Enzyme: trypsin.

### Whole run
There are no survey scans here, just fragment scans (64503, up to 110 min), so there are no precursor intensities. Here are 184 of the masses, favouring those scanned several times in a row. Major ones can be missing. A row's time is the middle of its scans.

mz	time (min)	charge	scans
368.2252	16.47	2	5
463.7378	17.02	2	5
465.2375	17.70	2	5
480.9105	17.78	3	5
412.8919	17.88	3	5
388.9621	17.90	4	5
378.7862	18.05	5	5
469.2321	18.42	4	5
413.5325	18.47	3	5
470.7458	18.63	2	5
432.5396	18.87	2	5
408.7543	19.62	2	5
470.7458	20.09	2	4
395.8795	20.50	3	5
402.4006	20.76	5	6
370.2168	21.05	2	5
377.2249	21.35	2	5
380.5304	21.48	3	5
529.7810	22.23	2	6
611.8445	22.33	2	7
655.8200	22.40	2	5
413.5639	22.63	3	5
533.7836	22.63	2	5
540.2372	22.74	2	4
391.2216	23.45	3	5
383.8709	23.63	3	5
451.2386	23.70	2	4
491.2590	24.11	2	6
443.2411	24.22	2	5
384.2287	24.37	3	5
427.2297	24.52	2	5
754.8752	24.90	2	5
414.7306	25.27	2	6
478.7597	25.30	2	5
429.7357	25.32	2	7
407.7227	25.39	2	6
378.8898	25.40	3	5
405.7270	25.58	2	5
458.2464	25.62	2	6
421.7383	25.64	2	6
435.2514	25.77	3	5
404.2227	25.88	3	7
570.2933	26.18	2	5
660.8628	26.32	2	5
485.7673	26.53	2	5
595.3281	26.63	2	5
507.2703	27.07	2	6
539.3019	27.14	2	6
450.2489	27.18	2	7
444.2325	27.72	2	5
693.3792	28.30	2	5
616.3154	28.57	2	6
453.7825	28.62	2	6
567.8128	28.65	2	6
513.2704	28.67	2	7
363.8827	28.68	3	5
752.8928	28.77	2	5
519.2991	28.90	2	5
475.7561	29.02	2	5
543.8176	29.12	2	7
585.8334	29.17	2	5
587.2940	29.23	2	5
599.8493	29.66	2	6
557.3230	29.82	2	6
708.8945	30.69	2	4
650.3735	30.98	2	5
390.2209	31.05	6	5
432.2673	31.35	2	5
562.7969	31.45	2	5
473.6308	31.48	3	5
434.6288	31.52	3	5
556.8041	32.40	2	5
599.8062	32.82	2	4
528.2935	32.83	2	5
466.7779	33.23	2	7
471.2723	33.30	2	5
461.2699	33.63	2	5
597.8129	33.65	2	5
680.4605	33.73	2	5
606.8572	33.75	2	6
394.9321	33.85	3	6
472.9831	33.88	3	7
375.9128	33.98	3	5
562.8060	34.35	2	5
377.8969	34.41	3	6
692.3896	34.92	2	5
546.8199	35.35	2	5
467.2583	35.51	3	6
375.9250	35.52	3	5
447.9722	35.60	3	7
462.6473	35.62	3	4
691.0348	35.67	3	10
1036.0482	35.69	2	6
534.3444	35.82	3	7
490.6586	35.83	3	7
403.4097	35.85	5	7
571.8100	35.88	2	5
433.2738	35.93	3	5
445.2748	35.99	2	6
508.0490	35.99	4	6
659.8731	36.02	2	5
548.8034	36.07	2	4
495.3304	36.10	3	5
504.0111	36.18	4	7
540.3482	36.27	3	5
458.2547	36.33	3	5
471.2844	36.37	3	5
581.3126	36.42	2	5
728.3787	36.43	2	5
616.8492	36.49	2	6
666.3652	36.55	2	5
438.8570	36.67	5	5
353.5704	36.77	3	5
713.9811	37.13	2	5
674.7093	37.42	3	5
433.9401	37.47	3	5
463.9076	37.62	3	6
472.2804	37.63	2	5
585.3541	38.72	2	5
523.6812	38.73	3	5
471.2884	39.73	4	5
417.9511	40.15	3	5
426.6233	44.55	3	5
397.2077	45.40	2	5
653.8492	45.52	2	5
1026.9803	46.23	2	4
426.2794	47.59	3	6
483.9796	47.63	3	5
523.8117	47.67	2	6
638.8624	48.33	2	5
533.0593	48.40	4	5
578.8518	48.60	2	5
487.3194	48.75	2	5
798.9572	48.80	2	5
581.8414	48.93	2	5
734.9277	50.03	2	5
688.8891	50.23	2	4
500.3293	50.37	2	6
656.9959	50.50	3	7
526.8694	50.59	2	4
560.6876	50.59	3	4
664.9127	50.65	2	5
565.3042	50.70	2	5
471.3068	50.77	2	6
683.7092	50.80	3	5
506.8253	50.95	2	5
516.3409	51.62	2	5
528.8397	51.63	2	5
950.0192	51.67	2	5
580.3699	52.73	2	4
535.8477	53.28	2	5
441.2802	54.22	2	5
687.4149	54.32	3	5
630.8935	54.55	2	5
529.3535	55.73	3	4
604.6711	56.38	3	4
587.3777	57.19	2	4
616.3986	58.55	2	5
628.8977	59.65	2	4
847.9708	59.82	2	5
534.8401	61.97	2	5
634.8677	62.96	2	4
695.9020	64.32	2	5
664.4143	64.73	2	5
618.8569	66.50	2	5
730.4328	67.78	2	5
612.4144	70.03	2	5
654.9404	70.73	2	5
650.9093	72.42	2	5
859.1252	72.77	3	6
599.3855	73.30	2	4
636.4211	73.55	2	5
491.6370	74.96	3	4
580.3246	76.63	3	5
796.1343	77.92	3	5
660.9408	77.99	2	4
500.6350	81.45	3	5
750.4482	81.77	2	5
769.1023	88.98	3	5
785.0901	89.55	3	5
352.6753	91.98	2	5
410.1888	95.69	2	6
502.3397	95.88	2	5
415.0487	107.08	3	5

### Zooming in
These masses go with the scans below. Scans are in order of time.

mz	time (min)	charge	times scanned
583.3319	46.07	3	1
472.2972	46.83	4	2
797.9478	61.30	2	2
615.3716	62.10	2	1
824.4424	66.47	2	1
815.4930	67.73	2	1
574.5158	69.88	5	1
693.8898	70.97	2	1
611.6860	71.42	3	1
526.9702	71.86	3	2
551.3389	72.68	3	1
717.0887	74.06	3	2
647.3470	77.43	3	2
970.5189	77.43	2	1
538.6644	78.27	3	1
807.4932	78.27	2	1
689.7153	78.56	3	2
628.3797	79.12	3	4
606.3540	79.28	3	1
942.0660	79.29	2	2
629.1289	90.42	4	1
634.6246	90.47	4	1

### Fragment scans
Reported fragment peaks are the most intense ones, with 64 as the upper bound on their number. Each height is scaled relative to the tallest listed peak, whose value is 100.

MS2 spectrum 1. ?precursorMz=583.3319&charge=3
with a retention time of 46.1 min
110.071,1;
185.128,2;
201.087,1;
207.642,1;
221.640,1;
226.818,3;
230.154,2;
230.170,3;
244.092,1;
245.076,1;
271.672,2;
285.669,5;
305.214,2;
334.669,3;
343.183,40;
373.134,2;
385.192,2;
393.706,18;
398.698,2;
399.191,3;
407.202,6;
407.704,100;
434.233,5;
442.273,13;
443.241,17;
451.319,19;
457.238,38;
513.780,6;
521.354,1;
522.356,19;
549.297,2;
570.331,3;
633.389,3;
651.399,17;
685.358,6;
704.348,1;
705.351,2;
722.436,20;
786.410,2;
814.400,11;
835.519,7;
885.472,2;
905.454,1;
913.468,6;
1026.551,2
Best match: [TMTpro]-HQDEVLAEAK[TMTpro] - 99%
Peak identities: y1 (451.32), y2 (522.36), y3 (651.40), y4 (722.44), y5 (835.52), b1 (442.27), b1^2 (221.64), b2 (570.33), b2^2 (285.67), b3 (685.36), b3^2 (343.18), b4 (814.40), b4^2 (407.70), b5 (913.47), b5^2 (457.24), b6 (1026.55), b6^2 (513.78), b7^2 (549.30), y3-18 (633.39), b3-17^2 (334.67), b4-18^2 (398.70), b4-17^2 (399.19), a4 (786.41), a5 (885.47), LA internal (185.13), AE internal (201.09), QD internal (244.09), DE internal (245.08), QDE internal (373.13), immonium H (110.07), tag ion (305.21)

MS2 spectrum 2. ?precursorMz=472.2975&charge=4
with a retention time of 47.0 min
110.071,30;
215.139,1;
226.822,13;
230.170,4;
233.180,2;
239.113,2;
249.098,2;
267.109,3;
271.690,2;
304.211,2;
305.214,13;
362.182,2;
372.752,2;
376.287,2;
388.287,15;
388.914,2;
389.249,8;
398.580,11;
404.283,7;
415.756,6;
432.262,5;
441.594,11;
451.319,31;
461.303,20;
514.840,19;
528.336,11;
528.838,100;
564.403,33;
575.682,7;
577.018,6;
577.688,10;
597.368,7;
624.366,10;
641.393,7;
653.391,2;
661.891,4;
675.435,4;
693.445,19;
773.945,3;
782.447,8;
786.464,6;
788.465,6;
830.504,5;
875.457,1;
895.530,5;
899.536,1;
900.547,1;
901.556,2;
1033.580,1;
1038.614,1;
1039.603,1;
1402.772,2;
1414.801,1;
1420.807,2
Best match: [TMTpro]-VGYK[TMTpro]HELK[TMTpro] - 99%
Peak identities: y1 (451.32), y2 (564.40), y3 (693.45), y4 (830.50), y4^2 (415.76), b1 (404.28), b2 (461.30), b3 (624.37), b4^2 (528.84), b5^2 (597.37), b5^3 (398.58), b6^2 (661.89), b6^3 (441.59), y3-18 (675.44), a1 (376.29), HE-28 internal (239.11), HE-18 internal (249.10), HE internal (267.11), GYK[TMTpro] internal (653.39), immonium H (110.07), tag ion (305.21)

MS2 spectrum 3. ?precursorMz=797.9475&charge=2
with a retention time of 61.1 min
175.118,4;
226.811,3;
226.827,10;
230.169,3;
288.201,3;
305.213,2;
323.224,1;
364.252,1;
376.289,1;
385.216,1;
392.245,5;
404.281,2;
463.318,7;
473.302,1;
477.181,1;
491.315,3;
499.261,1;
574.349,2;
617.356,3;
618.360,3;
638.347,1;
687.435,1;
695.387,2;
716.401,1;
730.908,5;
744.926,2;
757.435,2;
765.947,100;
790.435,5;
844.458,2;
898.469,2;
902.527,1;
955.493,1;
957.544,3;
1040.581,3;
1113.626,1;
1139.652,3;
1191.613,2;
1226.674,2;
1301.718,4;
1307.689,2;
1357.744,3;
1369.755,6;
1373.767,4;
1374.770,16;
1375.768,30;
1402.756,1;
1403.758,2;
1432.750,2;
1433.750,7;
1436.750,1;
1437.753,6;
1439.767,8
Best match: [TMTpro]-SVM[Oxidation]LQSLNNIR - 90%
Peak identities: y1 (175.12), y2 (288.20), y6 (716.40), y7 (844.46), y8 (957.54), b1 (392.25), b2 (491.32), b3 (638.35), b9 (1307.69), y3-17 (385.22), y4-17 (499.26), y9-64 (1040.58), y10-64 (1139.65), b2-18 (473.30), b3-64 (574.35), b4-64 (687.44), b6-64 (902.53), b10-18 (1402.76), b10-17 (1403.76), a1 (364.25), a2 (463.32), prec-64^2 (765.95), tag ion (305.21)

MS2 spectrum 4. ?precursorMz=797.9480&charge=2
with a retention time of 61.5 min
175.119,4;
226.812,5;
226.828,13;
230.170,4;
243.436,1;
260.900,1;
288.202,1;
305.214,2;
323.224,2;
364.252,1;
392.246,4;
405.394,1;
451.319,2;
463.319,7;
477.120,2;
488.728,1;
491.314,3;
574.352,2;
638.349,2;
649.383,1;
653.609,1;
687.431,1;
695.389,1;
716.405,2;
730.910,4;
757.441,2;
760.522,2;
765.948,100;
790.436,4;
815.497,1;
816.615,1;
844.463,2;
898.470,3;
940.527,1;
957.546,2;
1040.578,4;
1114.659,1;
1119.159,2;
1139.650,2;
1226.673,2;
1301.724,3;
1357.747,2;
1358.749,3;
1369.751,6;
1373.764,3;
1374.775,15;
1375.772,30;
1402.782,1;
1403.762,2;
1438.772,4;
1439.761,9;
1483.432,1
The same precursor as scan 3 and at about the same time. Shared peaks include scan 3's b1, b2, b3, y1, y2, y6, y7 and y8.
Best match: [TMTpro]-SVM[Oxidation]LQSLNNIR - 90%
Peak identities: y1 (175.12), y2 (288.20), y6 (716.41), y7 (844.46), y8 (957.55), b1 (392.25), b2 (491.31), b3 (638.35), y8-17 (940.53), y9-64 (1040.58), y10-64 (1139.65), b3-64 (574.35), b4-64 (687.43), b5-64 (815.50), b10-17 (1403.76), a1 (364.25), a2 (463.32), prec-64^2 (765.95), tag ion (305.21)

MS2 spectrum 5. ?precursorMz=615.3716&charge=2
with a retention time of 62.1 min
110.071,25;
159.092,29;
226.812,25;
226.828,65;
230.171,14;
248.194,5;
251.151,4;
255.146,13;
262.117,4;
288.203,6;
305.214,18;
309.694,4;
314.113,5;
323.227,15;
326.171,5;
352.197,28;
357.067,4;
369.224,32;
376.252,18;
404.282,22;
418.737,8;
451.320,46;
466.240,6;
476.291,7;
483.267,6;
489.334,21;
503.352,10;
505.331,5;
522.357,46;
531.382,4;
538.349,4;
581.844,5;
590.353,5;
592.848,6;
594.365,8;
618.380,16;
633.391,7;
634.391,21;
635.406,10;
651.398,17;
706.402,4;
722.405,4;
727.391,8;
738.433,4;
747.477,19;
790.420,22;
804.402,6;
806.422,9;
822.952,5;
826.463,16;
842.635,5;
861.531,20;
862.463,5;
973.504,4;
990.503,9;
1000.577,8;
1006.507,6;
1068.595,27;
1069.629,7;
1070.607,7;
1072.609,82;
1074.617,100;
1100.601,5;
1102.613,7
Best match: [TMTpro]-VVMLNPPR - 99%
Peak identities: y3 (369.22), y4 (483.27), y6 (727.39), y7 (826.46), b1 (404.28), b2 (503.35), b3 (634.39), b4 (747.48), y2-17 (255.15), y3-17 (352.20), y4-17 (466.24), tag ion (305.21)

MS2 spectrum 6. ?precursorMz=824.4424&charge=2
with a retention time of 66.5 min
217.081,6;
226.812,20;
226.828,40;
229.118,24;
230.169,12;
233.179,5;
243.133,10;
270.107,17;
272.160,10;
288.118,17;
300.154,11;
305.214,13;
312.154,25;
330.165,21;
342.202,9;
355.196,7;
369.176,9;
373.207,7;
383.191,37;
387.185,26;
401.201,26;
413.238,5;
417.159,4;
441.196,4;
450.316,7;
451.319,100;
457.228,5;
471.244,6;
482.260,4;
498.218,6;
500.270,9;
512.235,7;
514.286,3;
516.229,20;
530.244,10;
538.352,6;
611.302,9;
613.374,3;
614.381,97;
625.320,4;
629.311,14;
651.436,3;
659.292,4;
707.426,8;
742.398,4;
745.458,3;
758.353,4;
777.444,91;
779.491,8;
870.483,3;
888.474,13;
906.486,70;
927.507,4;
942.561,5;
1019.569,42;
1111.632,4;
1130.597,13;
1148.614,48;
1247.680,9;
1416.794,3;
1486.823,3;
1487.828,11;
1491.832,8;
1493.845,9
Best match: IDTAVELEYYK[TMTpro] - 99%
Peak identities: y1 (451.32), y2 (614.38), y3 (777.44), y4 (906.49), y5 (1019.57), y6 (1148.61), y7 (1247.68), b2 (229.12), b3 (330.17), b4 (401.20), b5 (500.27), b6 (629.31), b7 (742.40), y4-18 (888.47), y6-18 (1130.60), b3-18 (312.15), b4-18 (383.19), b5-18 (482.26), b6-18 (611.30), a4 (373.21), DT internal (217.08), EL internal (243.13), DTA-18 internal (270.11), TAV internal (272.16), DTA internal (288.12), AVE internal (300.15), VEL internal (342.20), DTAV internal (387.19), AVEL internal (413.24), VELE internal (471.24), tag ion (305.21)

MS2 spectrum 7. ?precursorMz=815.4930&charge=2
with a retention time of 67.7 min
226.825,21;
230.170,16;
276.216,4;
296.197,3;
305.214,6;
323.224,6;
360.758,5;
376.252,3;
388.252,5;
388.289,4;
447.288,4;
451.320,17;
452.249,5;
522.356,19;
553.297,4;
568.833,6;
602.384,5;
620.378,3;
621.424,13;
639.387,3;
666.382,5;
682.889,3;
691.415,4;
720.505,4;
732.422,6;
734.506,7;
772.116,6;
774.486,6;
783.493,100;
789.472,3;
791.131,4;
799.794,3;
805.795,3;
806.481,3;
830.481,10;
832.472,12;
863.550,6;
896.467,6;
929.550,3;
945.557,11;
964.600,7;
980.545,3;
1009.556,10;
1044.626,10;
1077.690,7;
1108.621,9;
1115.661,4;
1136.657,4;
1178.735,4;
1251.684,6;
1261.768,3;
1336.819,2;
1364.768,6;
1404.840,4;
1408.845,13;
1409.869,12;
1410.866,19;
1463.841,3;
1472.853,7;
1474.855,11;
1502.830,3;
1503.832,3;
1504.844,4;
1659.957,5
Best match: [TMTpro]-M[Oxidation]TLTEIVAK[TMTpro] - 99%
Peak identities: y1 (451.32), y2 (522.36), y3 (621.42), y4 (734.51), y5 (863.55), y6 (964.60), y7 (1077.69), y8 (1178.74), b1 (452.25), b2 (553.30), b3 (666.38), b5 (896.47), b6 (1009.56), b7 (1108.62), b3-64 (602.38), b5-64 (832.47), b6-64 (945.56), b7-64 (1044.63), b8-64 (1115.66), prec-64^2 (783.49), prec-18^2 (806.48), tag ion (305.21)

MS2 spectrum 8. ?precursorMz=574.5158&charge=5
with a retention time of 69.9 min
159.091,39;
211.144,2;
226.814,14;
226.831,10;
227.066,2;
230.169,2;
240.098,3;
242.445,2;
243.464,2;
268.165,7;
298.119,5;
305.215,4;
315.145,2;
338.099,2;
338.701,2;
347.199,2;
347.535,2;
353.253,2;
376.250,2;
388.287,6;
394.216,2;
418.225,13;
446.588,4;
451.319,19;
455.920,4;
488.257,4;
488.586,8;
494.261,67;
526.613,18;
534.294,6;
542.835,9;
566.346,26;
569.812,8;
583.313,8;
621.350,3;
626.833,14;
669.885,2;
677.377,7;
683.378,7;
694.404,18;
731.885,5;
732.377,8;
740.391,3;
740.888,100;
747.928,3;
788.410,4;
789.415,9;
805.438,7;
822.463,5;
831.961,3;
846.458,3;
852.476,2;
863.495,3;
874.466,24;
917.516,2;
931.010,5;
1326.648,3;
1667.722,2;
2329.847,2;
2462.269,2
Best match: [TMTpro]-FRGHQHANLDPLGLWQQDK[TMTpro] - 99%
Peak identities: y1 (451.32), y2 (566.35), y3 (694.40), y4 (822.46), b6^2 (534.29), b7^2 (569.81), b8^2 (626.83), b8^3 (418.23), b9^2 (683.38), b9^3 (455.92), b10^2 (740.89), b10^3 (494.26), b11^2 (789.42), b11^3 (526.61), b13^2 (874.47), b13^3 (583.31), b14^2 (931.01), y3-17 (677.38), y3-18^2 (338.70), y4-17 (805.44), b10-18^2 (731.89), b10-17^2 (732.38), PL internal (211.14), PLG internal (268.17), WQ internal (315.15), immonium W (159.09), tag ion (305.22)

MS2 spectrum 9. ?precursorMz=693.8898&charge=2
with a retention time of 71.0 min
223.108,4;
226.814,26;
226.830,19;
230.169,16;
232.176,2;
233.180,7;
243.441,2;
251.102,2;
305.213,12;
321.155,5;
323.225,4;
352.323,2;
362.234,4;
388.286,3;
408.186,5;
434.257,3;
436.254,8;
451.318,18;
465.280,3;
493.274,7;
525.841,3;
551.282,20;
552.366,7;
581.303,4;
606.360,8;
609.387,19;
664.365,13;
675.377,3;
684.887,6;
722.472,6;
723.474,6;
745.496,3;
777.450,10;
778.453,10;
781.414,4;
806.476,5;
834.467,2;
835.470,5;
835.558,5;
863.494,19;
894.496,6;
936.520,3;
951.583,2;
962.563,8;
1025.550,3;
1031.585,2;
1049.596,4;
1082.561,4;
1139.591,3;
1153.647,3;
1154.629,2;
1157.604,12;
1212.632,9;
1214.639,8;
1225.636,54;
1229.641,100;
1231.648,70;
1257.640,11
Best match: [TMTpro]-GMLSLGVSYR - 99%
Peak identities: y5 (581.30), y7 (781.41), y8 (894.50), y9 (1025.55), b1 (362.23), b2 (493.27), b3 (606.36), b5 (806.48), b6 (863.49), b7 (962.56), b8 (1049.60), y2-17 (321.16), y3-17 (408.19), b4-18 (675.38), b8-18 (1031.59), a2 (465.28), prec-18^2 (684.89), tag ion (305.21)

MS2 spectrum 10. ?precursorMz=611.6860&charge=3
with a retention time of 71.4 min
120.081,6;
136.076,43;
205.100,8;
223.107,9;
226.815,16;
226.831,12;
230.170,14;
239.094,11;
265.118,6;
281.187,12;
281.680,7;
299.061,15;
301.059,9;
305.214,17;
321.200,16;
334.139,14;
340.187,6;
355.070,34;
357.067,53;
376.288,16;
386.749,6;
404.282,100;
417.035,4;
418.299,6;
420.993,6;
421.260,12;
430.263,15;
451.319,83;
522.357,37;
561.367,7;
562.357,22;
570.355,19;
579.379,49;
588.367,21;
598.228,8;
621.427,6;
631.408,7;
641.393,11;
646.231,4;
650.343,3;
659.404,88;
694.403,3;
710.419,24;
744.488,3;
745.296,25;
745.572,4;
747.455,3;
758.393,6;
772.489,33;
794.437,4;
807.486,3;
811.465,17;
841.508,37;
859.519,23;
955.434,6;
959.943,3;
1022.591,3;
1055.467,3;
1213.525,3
Best match: [TMTpro]-VPSALSYTMQK[TMTpro] - 99%
Peak identities: y1 (451.32), y2 (579.38), y3 (710.42), y4 (811.47), b1 (404.28), b3 (588.37), b4 (659.40), b5 (772.49), b6 (859.52), b7 (1022.59), y2-18 (561.37), y2-17 (562.36), y2-17^2 (281.68), y4-17 (794.44), b3-18 (570.36), b4-18 (641.39), b6-18 (841.51), a1 (376.29), a4 (631.41), a5 (744.49), YT internal (265.12), immonium Y (136.08), tag ion (305.21)

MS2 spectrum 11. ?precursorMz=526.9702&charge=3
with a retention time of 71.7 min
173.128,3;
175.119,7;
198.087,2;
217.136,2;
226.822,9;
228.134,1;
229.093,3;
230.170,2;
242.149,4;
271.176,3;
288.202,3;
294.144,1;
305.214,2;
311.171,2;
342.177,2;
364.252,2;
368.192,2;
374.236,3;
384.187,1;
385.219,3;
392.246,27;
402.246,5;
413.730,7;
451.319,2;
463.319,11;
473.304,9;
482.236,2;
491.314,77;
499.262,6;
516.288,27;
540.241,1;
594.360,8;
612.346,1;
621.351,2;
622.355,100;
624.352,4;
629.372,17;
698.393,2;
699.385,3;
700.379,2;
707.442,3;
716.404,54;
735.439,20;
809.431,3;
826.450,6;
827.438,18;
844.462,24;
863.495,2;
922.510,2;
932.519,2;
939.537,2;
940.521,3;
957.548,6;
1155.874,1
Compared with scan 3, this peptide measures about 15.99 Da lighter. Recurring here: scan 3's b1, b2, y1, y2, y6, y7 and y8. Moved by the same mass: scan 3's b3 to 622.36.
Best match: [TMTpro]-SVMLQSLNNIR - 99%
Peak identities: y1 (175.12), y2 (288.20), y3 (402.25), y4 (516.29), y5 (629.37), y6 (716.40), y7 (844.46), y8 (957.55), b1 (392.25), b2 (491.31), b3 (622.36), b4 (735.44), b5 (863.50), y2-17 (271.18), y3-17 (385.22), y4-17 (499.26), y5-17 (612.35), y6-18 (698.39), y7-18 (826.45), y7-17 (827.44), y7-18^2 (413.73), y8-18 (939.54), y8-17 (940.52), b2-18 (473.30), b6-18 (932.52), a1 (364.25), a2 (463.32), a3 (594.36), a4 (707.44), LN internal (228.13), NN internal (229.09), LQ internal (242.15), LNN internal (342.18), tag ion (305.21)

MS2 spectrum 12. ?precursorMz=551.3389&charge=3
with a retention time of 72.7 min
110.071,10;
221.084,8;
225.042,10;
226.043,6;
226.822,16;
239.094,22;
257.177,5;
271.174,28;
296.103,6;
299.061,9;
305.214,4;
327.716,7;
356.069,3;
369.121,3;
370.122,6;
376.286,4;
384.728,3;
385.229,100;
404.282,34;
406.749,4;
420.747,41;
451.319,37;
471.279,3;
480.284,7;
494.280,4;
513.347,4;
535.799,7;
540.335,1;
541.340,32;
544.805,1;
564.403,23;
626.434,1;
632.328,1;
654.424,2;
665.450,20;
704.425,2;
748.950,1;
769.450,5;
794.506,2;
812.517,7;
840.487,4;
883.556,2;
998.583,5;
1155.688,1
Best match: [TMTpro]-VHIDAFTLK[TMTpro] - 99%
Peak identities: y1 (451.32), y2 (564.40), y3 (665.45), y4 (812.52), y5 (883.56), y6 (998.58), b1 (404.28), b2 (541.34), b2^2 (271.17), b3 (654.42), b3^2 (327.72), b4 (769.45), b4^2 (385.23), b5 (840.49), b5^2 (420.75), b6^2 (494.28), b7^2 (544.81), y4-18 (794.51), b7-18^2 (535.80), a1 (376.29), a2 (513.35), a3 (626.43), immonium H (110.07), tag ion (305.21)

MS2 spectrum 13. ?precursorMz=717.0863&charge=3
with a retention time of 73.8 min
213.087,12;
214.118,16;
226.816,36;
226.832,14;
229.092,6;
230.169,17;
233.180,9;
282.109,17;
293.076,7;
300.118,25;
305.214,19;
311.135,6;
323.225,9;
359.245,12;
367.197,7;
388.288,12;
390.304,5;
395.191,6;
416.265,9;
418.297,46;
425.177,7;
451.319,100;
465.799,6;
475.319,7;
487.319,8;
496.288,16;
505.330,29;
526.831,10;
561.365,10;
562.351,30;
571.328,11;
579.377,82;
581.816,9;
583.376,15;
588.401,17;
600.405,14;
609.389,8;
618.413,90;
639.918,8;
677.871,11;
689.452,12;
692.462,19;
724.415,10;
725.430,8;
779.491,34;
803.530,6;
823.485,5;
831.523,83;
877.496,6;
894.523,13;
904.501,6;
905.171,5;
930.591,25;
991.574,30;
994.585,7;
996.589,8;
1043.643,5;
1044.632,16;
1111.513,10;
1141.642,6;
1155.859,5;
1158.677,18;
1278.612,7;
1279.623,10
Best match: [TMTpro]-LSLVNVNNPDSLQK[TMTpro] - 99%
Peak identities: y1 (451.32), y2 (579.38), y3 (692.46), y4 (779.49), y5 (894.52), y6 (991.57), y6^2 (496.29), b1 (418.30), b2 (505.33), b3 (618.41), b5 (831.52), b6 (930.59), b7 (1044.63), b8 (1158.68), y2-18 (561.37), y2-17 (562.35), y5-17 (877.50), b2-18 (487.32), b3-18 (600.41), b8-17 (1141.64), a1 (390.30), a5 (803.53), PD internal (213.09), VN internal (214.12), NN internal (229.09), PDS-18 internal (282.11), PDS internal (300.12), tag ion (305.21)

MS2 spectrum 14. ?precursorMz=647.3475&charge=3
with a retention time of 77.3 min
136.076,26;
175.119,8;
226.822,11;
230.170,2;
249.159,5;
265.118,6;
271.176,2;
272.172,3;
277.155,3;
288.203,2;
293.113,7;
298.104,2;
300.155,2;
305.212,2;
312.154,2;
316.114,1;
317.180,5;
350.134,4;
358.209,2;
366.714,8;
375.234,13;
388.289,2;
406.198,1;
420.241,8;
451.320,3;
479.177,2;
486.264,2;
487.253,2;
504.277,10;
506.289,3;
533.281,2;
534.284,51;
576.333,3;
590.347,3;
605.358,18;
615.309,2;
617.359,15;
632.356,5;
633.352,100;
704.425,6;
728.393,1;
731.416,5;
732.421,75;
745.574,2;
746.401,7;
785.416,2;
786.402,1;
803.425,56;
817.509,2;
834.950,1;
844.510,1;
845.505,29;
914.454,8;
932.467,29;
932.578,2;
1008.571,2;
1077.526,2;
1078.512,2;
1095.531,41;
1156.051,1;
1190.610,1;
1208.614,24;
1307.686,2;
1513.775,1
Best match: [TMTpro]-DNVVIYEGELESLR - 99%
Peak identities: y1 (175.12), y2 (288.20), y3 (375.23), y4 (504.28), y5 (617.36), y6 (746.40), y7 (803.43), y8 (932.47), y9 (1095.53), y10 (1208.61), y11 (1307.69), b1 (420.24), b2 (534.28), b3 (633.35), b4 (732.42), b5 (845.51), b6 (1008.57), y2-17 (271.18), y3-17 (358.21), y4-18 (486.26), y4-17 (487.25), y6-18 (728.39), y7-18 (785.42), y7-17 (786.40), y8-18 (914.45), y9-18 (1077.53), y9-17 (1078.51), y10-18 (1190.61), a2 (506.29), a3 (605.36), a4 (704.43), a5 (817.51), IY-28 internal (249.16), YE-28 internal (265.12), IY internal (277.16), YE internal (293.11), EGE-18 internal (298.10), GEL internal (300.16), EGE internal (316.11), YEG internal (350.13), IYE internal (406.20), YEGE internal (479.18), immonium Y (136.08), tag ion (305.21)

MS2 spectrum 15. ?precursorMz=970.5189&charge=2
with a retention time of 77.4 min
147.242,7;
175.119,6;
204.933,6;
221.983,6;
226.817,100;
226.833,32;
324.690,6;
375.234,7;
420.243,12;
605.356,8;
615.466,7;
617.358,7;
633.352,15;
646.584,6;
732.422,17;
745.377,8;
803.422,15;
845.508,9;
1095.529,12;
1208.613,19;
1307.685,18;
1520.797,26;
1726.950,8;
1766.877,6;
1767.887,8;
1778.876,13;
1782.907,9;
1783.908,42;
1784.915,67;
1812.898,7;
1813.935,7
The same neutral mass as scan 14, at another charge and at about the same time. Shared peaks include that scan's b5, y1, y3, y5, y7, y9, y10 and y11.
Best match: [TMTpro]-DNVVIYEGELESLR - 99%
Peak identities: y1 (175.12), y3 (375.23), y5 (617.36), y7 (803.42), y9 (1095.53), y10 (1208.61), y11 (1307.69), y13 (1520.80), b1 (420.24), b3 (633.35), b4 (732.42), b5 (845.51), a3 (605.36)

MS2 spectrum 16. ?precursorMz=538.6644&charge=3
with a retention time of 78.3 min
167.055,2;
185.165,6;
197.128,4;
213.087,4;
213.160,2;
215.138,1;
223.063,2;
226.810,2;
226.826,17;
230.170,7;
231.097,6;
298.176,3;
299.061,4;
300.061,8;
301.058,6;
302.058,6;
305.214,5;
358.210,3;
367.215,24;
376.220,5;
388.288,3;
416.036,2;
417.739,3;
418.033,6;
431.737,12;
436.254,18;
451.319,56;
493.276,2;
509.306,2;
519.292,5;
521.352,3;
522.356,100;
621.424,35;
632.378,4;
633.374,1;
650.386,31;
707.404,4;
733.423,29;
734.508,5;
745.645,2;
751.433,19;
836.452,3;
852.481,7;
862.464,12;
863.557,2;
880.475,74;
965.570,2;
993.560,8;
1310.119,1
Against scan 7, the neutral mass is about 16.00 Da lighter. The peaks in common include scan 7's y1, y2, y3, y4 and y5. Moved by the same mass: scan 7's b1 to 436.25, b3 to 650.39, b5 to 880.48, b6 to 993.56.
Best match: [TMTpro]-MTLTEIVAK[TMTpro] - 99%
Peak identities: y1 (451.32), y2 (522.36), y3 (621.42), y4 (734.51), y5 (863.56), b1 (436.25), b3 (650.39), b4 (751.43), b5 (880.48), b6 (993.56), b2-18 (519.29), b3-18 (632.38), b4-18 (733.42), b5-18 (862.46), a2 (509.31), a5 (852.48), a6 (965.57), IV-28 internal (185.17), TL-18 internal (197.13), TE-18 internal (213.09), IV internal (213.16), TL internal (215.14), TE internal (231.10), tag ion (305.21)

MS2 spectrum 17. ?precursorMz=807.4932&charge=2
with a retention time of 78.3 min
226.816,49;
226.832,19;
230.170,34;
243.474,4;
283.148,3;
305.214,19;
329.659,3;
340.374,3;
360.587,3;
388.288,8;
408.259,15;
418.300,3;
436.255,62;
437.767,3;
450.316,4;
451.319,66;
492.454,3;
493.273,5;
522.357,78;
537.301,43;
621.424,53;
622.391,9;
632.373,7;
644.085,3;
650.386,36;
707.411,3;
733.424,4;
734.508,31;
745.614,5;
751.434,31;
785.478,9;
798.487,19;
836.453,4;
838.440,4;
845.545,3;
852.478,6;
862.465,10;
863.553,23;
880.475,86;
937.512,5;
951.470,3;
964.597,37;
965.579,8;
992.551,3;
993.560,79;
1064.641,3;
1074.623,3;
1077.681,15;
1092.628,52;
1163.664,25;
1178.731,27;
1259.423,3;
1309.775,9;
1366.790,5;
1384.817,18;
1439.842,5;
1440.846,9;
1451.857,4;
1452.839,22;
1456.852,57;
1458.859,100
Same neutral mass as scan 16, in a different charge state and at about the same time. The peaks in common include scan 16's b4, b5, b6, y1, y2, y3, y4 and y5.
Best match: [TMTpro]-MTLTEIVAK[TMTpro] - 99%
Peak identities: y1 (451.32), y2 (522.36), y3 (621.42), y4 (734.51), y5 (863.55), y6 (964.60), y7 (1077.68), y8 (1178.73), b1 (436.26), b2 (537.30), b3 (650.39), b4 (751.43), b5 (880.48), b6 (993.56), b7 (1092.63), b8 (1163.66), y5-18 (845.55), b3-18 (632.37), b4-18 (733.42), b5-18 (862.47), b7-18 (1074.62), a1 (408.26), a3 (622.39), a5 (852.48), prec-18^2 (798.49), tag ion (305.21)

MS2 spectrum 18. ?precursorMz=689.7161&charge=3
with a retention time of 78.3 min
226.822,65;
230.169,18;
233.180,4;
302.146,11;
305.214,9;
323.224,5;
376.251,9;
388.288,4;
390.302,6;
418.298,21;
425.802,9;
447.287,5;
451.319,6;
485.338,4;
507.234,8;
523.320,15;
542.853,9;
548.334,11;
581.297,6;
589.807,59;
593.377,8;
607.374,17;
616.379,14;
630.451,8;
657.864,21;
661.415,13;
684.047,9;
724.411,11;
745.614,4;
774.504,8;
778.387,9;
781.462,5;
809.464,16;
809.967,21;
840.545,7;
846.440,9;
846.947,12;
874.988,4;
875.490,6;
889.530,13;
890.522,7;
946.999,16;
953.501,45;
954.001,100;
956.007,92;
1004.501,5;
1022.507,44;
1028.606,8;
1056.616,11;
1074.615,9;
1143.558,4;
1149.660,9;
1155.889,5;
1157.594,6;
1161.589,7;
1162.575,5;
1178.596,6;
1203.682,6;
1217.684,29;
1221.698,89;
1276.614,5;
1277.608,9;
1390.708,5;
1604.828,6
Best match: [TMTpro]-AATLIDRPFSALGMSGR - 99%
Peak identities: y5 (507.23), y8 (778.39), y10 (1022.51), y11 (1178.60), y11^2 (589.81), y16^2 (846.44), b1 (376.25), b2 (447.29), b3 (548.33), b4 (661.42), b5 (774.50), b6 (889.53), b7^2 (523.32), b11^2 (724.41), b13^2 (809.46), b14^2 (874.99), b16^2 (947.00), y3-17 (302.15), y10-18 (1004.50), y11-17 (1161.59), y11-17^2 (581.30), y12-17 (1276.61), b7-17 (1028.61), prec-17^3 (684.05), tag ion (305.21), b13^2 13C (809.97), y16^2 13C (846.95), b14^2 13C (875.49)

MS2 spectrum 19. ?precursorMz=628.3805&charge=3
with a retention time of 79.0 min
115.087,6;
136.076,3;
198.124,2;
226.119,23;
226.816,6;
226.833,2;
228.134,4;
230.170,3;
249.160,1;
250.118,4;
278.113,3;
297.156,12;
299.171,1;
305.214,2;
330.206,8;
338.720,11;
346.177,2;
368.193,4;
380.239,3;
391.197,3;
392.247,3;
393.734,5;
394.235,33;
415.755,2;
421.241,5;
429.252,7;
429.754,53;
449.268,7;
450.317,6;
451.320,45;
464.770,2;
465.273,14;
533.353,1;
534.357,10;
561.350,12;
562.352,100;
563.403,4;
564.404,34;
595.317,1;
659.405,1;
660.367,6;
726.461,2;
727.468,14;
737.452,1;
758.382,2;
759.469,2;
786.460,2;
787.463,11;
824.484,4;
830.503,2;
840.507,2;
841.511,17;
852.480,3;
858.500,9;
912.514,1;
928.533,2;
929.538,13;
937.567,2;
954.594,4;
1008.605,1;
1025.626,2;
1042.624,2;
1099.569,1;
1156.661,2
Best match: [TMTpro]-SGLPQAALNYIK[TMTpro] - 99%
Peak identities: y1 (451.32), y2 (564.40), y3 (727.47), y4 (841.51), y5 (954.59), y6 (1025.63), b1 (392.25), b2 (449.27), b3 (562.35), b4 (659.41), b5 (787.46), b6 (858.50), b7 (929.54), b8 (1042.62), b9 (1156.66), y4-17 (824.48), y5-17 (937.57), y6-17 (1008.61), b7-17 (912.51), a3 (534.36), a5 (759.47), a6 (830.50), PQ-28 internal (198.12), PQ internal (226.12), LN internal (228.13), NY-28 internal (250.12), NY internal (278.11), PQA internal (297.16), ALN internal (299.17), PQAA internal (368.19), LNY internal (391.20), PQAALN internal (595.32), immonium Y (136.08), tag ion (305.21)

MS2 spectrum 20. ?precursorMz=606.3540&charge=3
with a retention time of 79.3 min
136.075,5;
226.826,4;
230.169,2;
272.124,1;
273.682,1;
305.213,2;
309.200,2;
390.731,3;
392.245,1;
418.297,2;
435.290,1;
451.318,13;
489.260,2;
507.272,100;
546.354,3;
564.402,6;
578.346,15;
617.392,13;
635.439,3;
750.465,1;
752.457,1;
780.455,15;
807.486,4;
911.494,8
Best match: [TMTpro]-LQAYMVGDALK[TMTpro] - 99%
Peak identities: y1 (451.32), y2 (564.40), y3 (635.44), y4 (750.47), y5 (807.49), b1 (418.30), b2 (546.35), b3 (617.39), b4 (780.46), b5 (911.49), a4 (752.46), VGD internal (272.12), immonium Y (136.08), tag ion (305.21)

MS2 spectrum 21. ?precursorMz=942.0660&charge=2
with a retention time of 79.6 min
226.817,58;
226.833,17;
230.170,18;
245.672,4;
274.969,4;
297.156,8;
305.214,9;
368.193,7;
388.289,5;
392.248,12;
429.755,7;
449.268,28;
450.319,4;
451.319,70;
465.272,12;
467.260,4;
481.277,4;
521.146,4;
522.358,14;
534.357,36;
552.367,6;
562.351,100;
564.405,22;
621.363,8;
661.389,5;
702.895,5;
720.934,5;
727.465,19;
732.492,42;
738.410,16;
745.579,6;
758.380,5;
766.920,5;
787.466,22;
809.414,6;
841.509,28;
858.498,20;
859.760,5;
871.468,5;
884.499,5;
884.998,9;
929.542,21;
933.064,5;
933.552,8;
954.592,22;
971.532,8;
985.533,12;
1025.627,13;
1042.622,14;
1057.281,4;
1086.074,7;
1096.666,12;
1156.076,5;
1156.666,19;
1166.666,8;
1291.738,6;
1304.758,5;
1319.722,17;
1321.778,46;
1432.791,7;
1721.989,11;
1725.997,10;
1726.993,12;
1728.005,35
The same neutral mass as scan 19, in a different charge state. Shared peaks include scan 19's b8, b9, y1, y2, y3, y4, y5 and y6.
Best match: [TMTpro]-SGLPQAALNYIK[TMTpro] - 99%
Peak identities: y1 (451.32), y2 (564.41), y3 (727.47), y4 (841.51), y5 (954.59), y6 (1025.63), y7 (1096.67), y9 (1321.78), y9^2 (661.39), b1 (392.25), b2 (449.27), b3 (562.35), b5 (787.47), b6 (858.50), b7 (929.54), b8 (1042.62), b9 (1156.67), b10 (1319.72), b11 (1432.79), y9-17 (1304.76), a3 (534.36), a10 (1291.74), prec-18^2 (933.06), prec-17^2 (933.55), PQA internal (297.16), PQAA internal (368.19), PQAAL internal (481.28), tag ion (305.21)

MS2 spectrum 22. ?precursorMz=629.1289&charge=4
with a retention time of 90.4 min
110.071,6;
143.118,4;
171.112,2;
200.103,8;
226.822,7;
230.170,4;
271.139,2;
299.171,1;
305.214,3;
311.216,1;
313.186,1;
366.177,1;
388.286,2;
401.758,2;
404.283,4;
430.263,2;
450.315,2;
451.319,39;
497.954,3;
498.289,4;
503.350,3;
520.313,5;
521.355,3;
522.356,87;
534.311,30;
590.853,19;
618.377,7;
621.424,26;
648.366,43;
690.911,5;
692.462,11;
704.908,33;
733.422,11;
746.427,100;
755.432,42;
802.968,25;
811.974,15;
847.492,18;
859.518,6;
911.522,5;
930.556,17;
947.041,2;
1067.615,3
Best match: [TMTpro]-VVDQLAHIDLTLAQAVAK[TMTpro] - 99%
Peak identities: y1 (451.32), y2 (522.36), y3 (621.42), y3^2 (311.22), y4 (692.46), b1 (404.28), b2 (503.35), b3 (618.38), b5 (859.52), b6 (930.56), b7 (1067.62), b7^2 (534.31), b8^2 (590.85), b9^2 (648.37), b10^2 (704.91), b11^2 (755.43), b12^2 (811.97), b13^2 (847.49), b14^2 (911.52), b15^2 (947.04), b12-18^2 (802.97), AV-28 internal (143.12), AV internal (171.11), AQ internal (200.10), AQA internal (271.14), QAV internal (299.17), QLA internal (313.19), HID internal (366.18), immonium H (110.07), tag ion (305.21)

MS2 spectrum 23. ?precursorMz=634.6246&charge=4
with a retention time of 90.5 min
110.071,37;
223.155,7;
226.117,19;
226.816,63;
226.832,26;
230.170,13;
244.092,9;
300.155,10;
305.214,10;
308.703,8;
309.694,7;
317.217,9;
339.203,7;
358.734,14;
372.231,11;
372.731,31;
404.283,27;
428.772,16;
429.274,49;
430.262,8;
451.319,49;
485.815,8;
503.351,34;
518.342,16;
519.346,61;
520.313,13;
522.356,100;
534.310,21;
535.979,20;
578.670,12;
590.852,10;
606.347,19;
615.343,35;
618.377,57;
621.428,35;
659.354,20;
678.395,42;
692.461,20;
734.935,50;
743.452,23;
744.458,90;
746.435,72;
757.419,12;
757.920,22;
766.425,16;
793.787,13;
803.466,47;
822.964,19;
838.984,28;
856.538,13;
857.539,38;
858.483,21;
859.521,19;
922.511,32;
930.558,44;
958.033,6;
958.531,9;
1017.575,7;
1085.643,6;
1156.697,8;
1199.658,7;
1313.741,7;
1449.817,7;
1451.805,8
Against scan 22, the neutral mass is about 21.98 Da heavier. Recurring here: scan 22's b5, b6, b7^2, b8^2, y1, y2, y3 and y4. Moved by the same mass, divided by the ion's charge: scan 22's b9^2 to 659.35, b11^2 to 766.43, b12^2 to 822.96, b13^2 to 858.48, b14^2 to 922.51.
Best match: [TMTpro]-VVDQLAHIDLTLAQAVAK[TMTpro] with a sodium ion in place of a proton (+21.982 Da) (unlocalised) - 90%
Peak identities: y1 (451.32), y2 (522.36), y3 (621.43), y4 (692.46), y10^2 (678.40), y11^2 (734.94), y12^2 (803.47), y12^3 (535.98), y13^2 (838.98), b1 (404.28), b2 (503.35), b3 (618.38), b4 (746.44), b5 (859.52), b6 (930.56), b7^2 (534.31), b8^2 (590.85), b9^2 (659.35), b11^2 (766.43), b12^2 (822.96), b13^2 (858.48), b14^2 (922.51), b15^2 (958.03), b11-18^2 (757.42), DQ internal (244.09), immonium H (110.07), tag ion (305.21), b11-18^2 13C (757.92), b15^2 13C (958.53)

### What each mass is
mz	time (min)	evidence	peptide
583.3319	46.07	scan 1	[TMTpro]-HQDEVLAEAK[TMTpro]
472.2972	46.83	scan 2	[TMTpro]-VGYK[TMTpro]HELK[TMTpro]
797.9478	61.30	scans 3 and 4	[TMTpro]-SVM[Oxidation]LQSLNNIR
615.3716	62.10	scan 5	[TMTpro]-VVMLNPPR
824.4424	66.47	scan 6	IDTAVELEYYK[TMTpro]
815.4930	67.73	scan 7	[TMTpro]-M[Oxidation]TLTEIVAK[TMTpro]
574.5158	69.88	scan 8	[TMTpro]-FRGHQHANLDPLGLWQQDK[TMTpro]
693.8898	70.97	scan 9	[TMTpro]-GMLSLGVSYR
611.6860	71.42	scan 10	[TMTpro]-VPSALSYTMQK[TMTpro]
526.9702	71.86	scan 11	[TMTpro]-SVMLQSLNNIR
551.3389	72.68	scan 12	[TMTpro]-VHIDAFTLK[TMTpro]
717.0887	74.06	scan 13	[TMTpro]-LSLVNVNNPDSLQK[TMTpro]
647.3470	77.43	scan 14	[TMTpro]-DNVVIYEGELESLR
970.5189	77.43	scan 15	[TMTpro]-DNVVIYEGELESLR
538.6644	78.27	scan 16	[TMTpro]-MTLTEIVAK[TMTpro]
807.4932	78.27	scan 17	[TMTpro]-MTLTEIVAK[TMTpro]
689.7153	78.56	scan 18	[TMTpro]-AATLIDRPFSALGMSGR
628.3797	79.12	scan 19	[TMTpro]-SGLPQAALNYIK[TMTpro]
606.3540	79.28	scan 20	[TMTpro]-LQAYMVGDALK[TMTpro]
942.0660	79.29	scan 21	[TMTpro]-SGLPQAALNYIK[TMTpro]
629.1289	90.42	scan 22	[TMTpro]-VVDQLAHIDLTLAQAVAK[TMTpro]
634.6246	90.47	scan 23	[TMTpro]-VVDQLAHIDLTLAQAVAK[TMTpro] with a sodium ion in place of a proton (+21.982 Da) (unlocalised)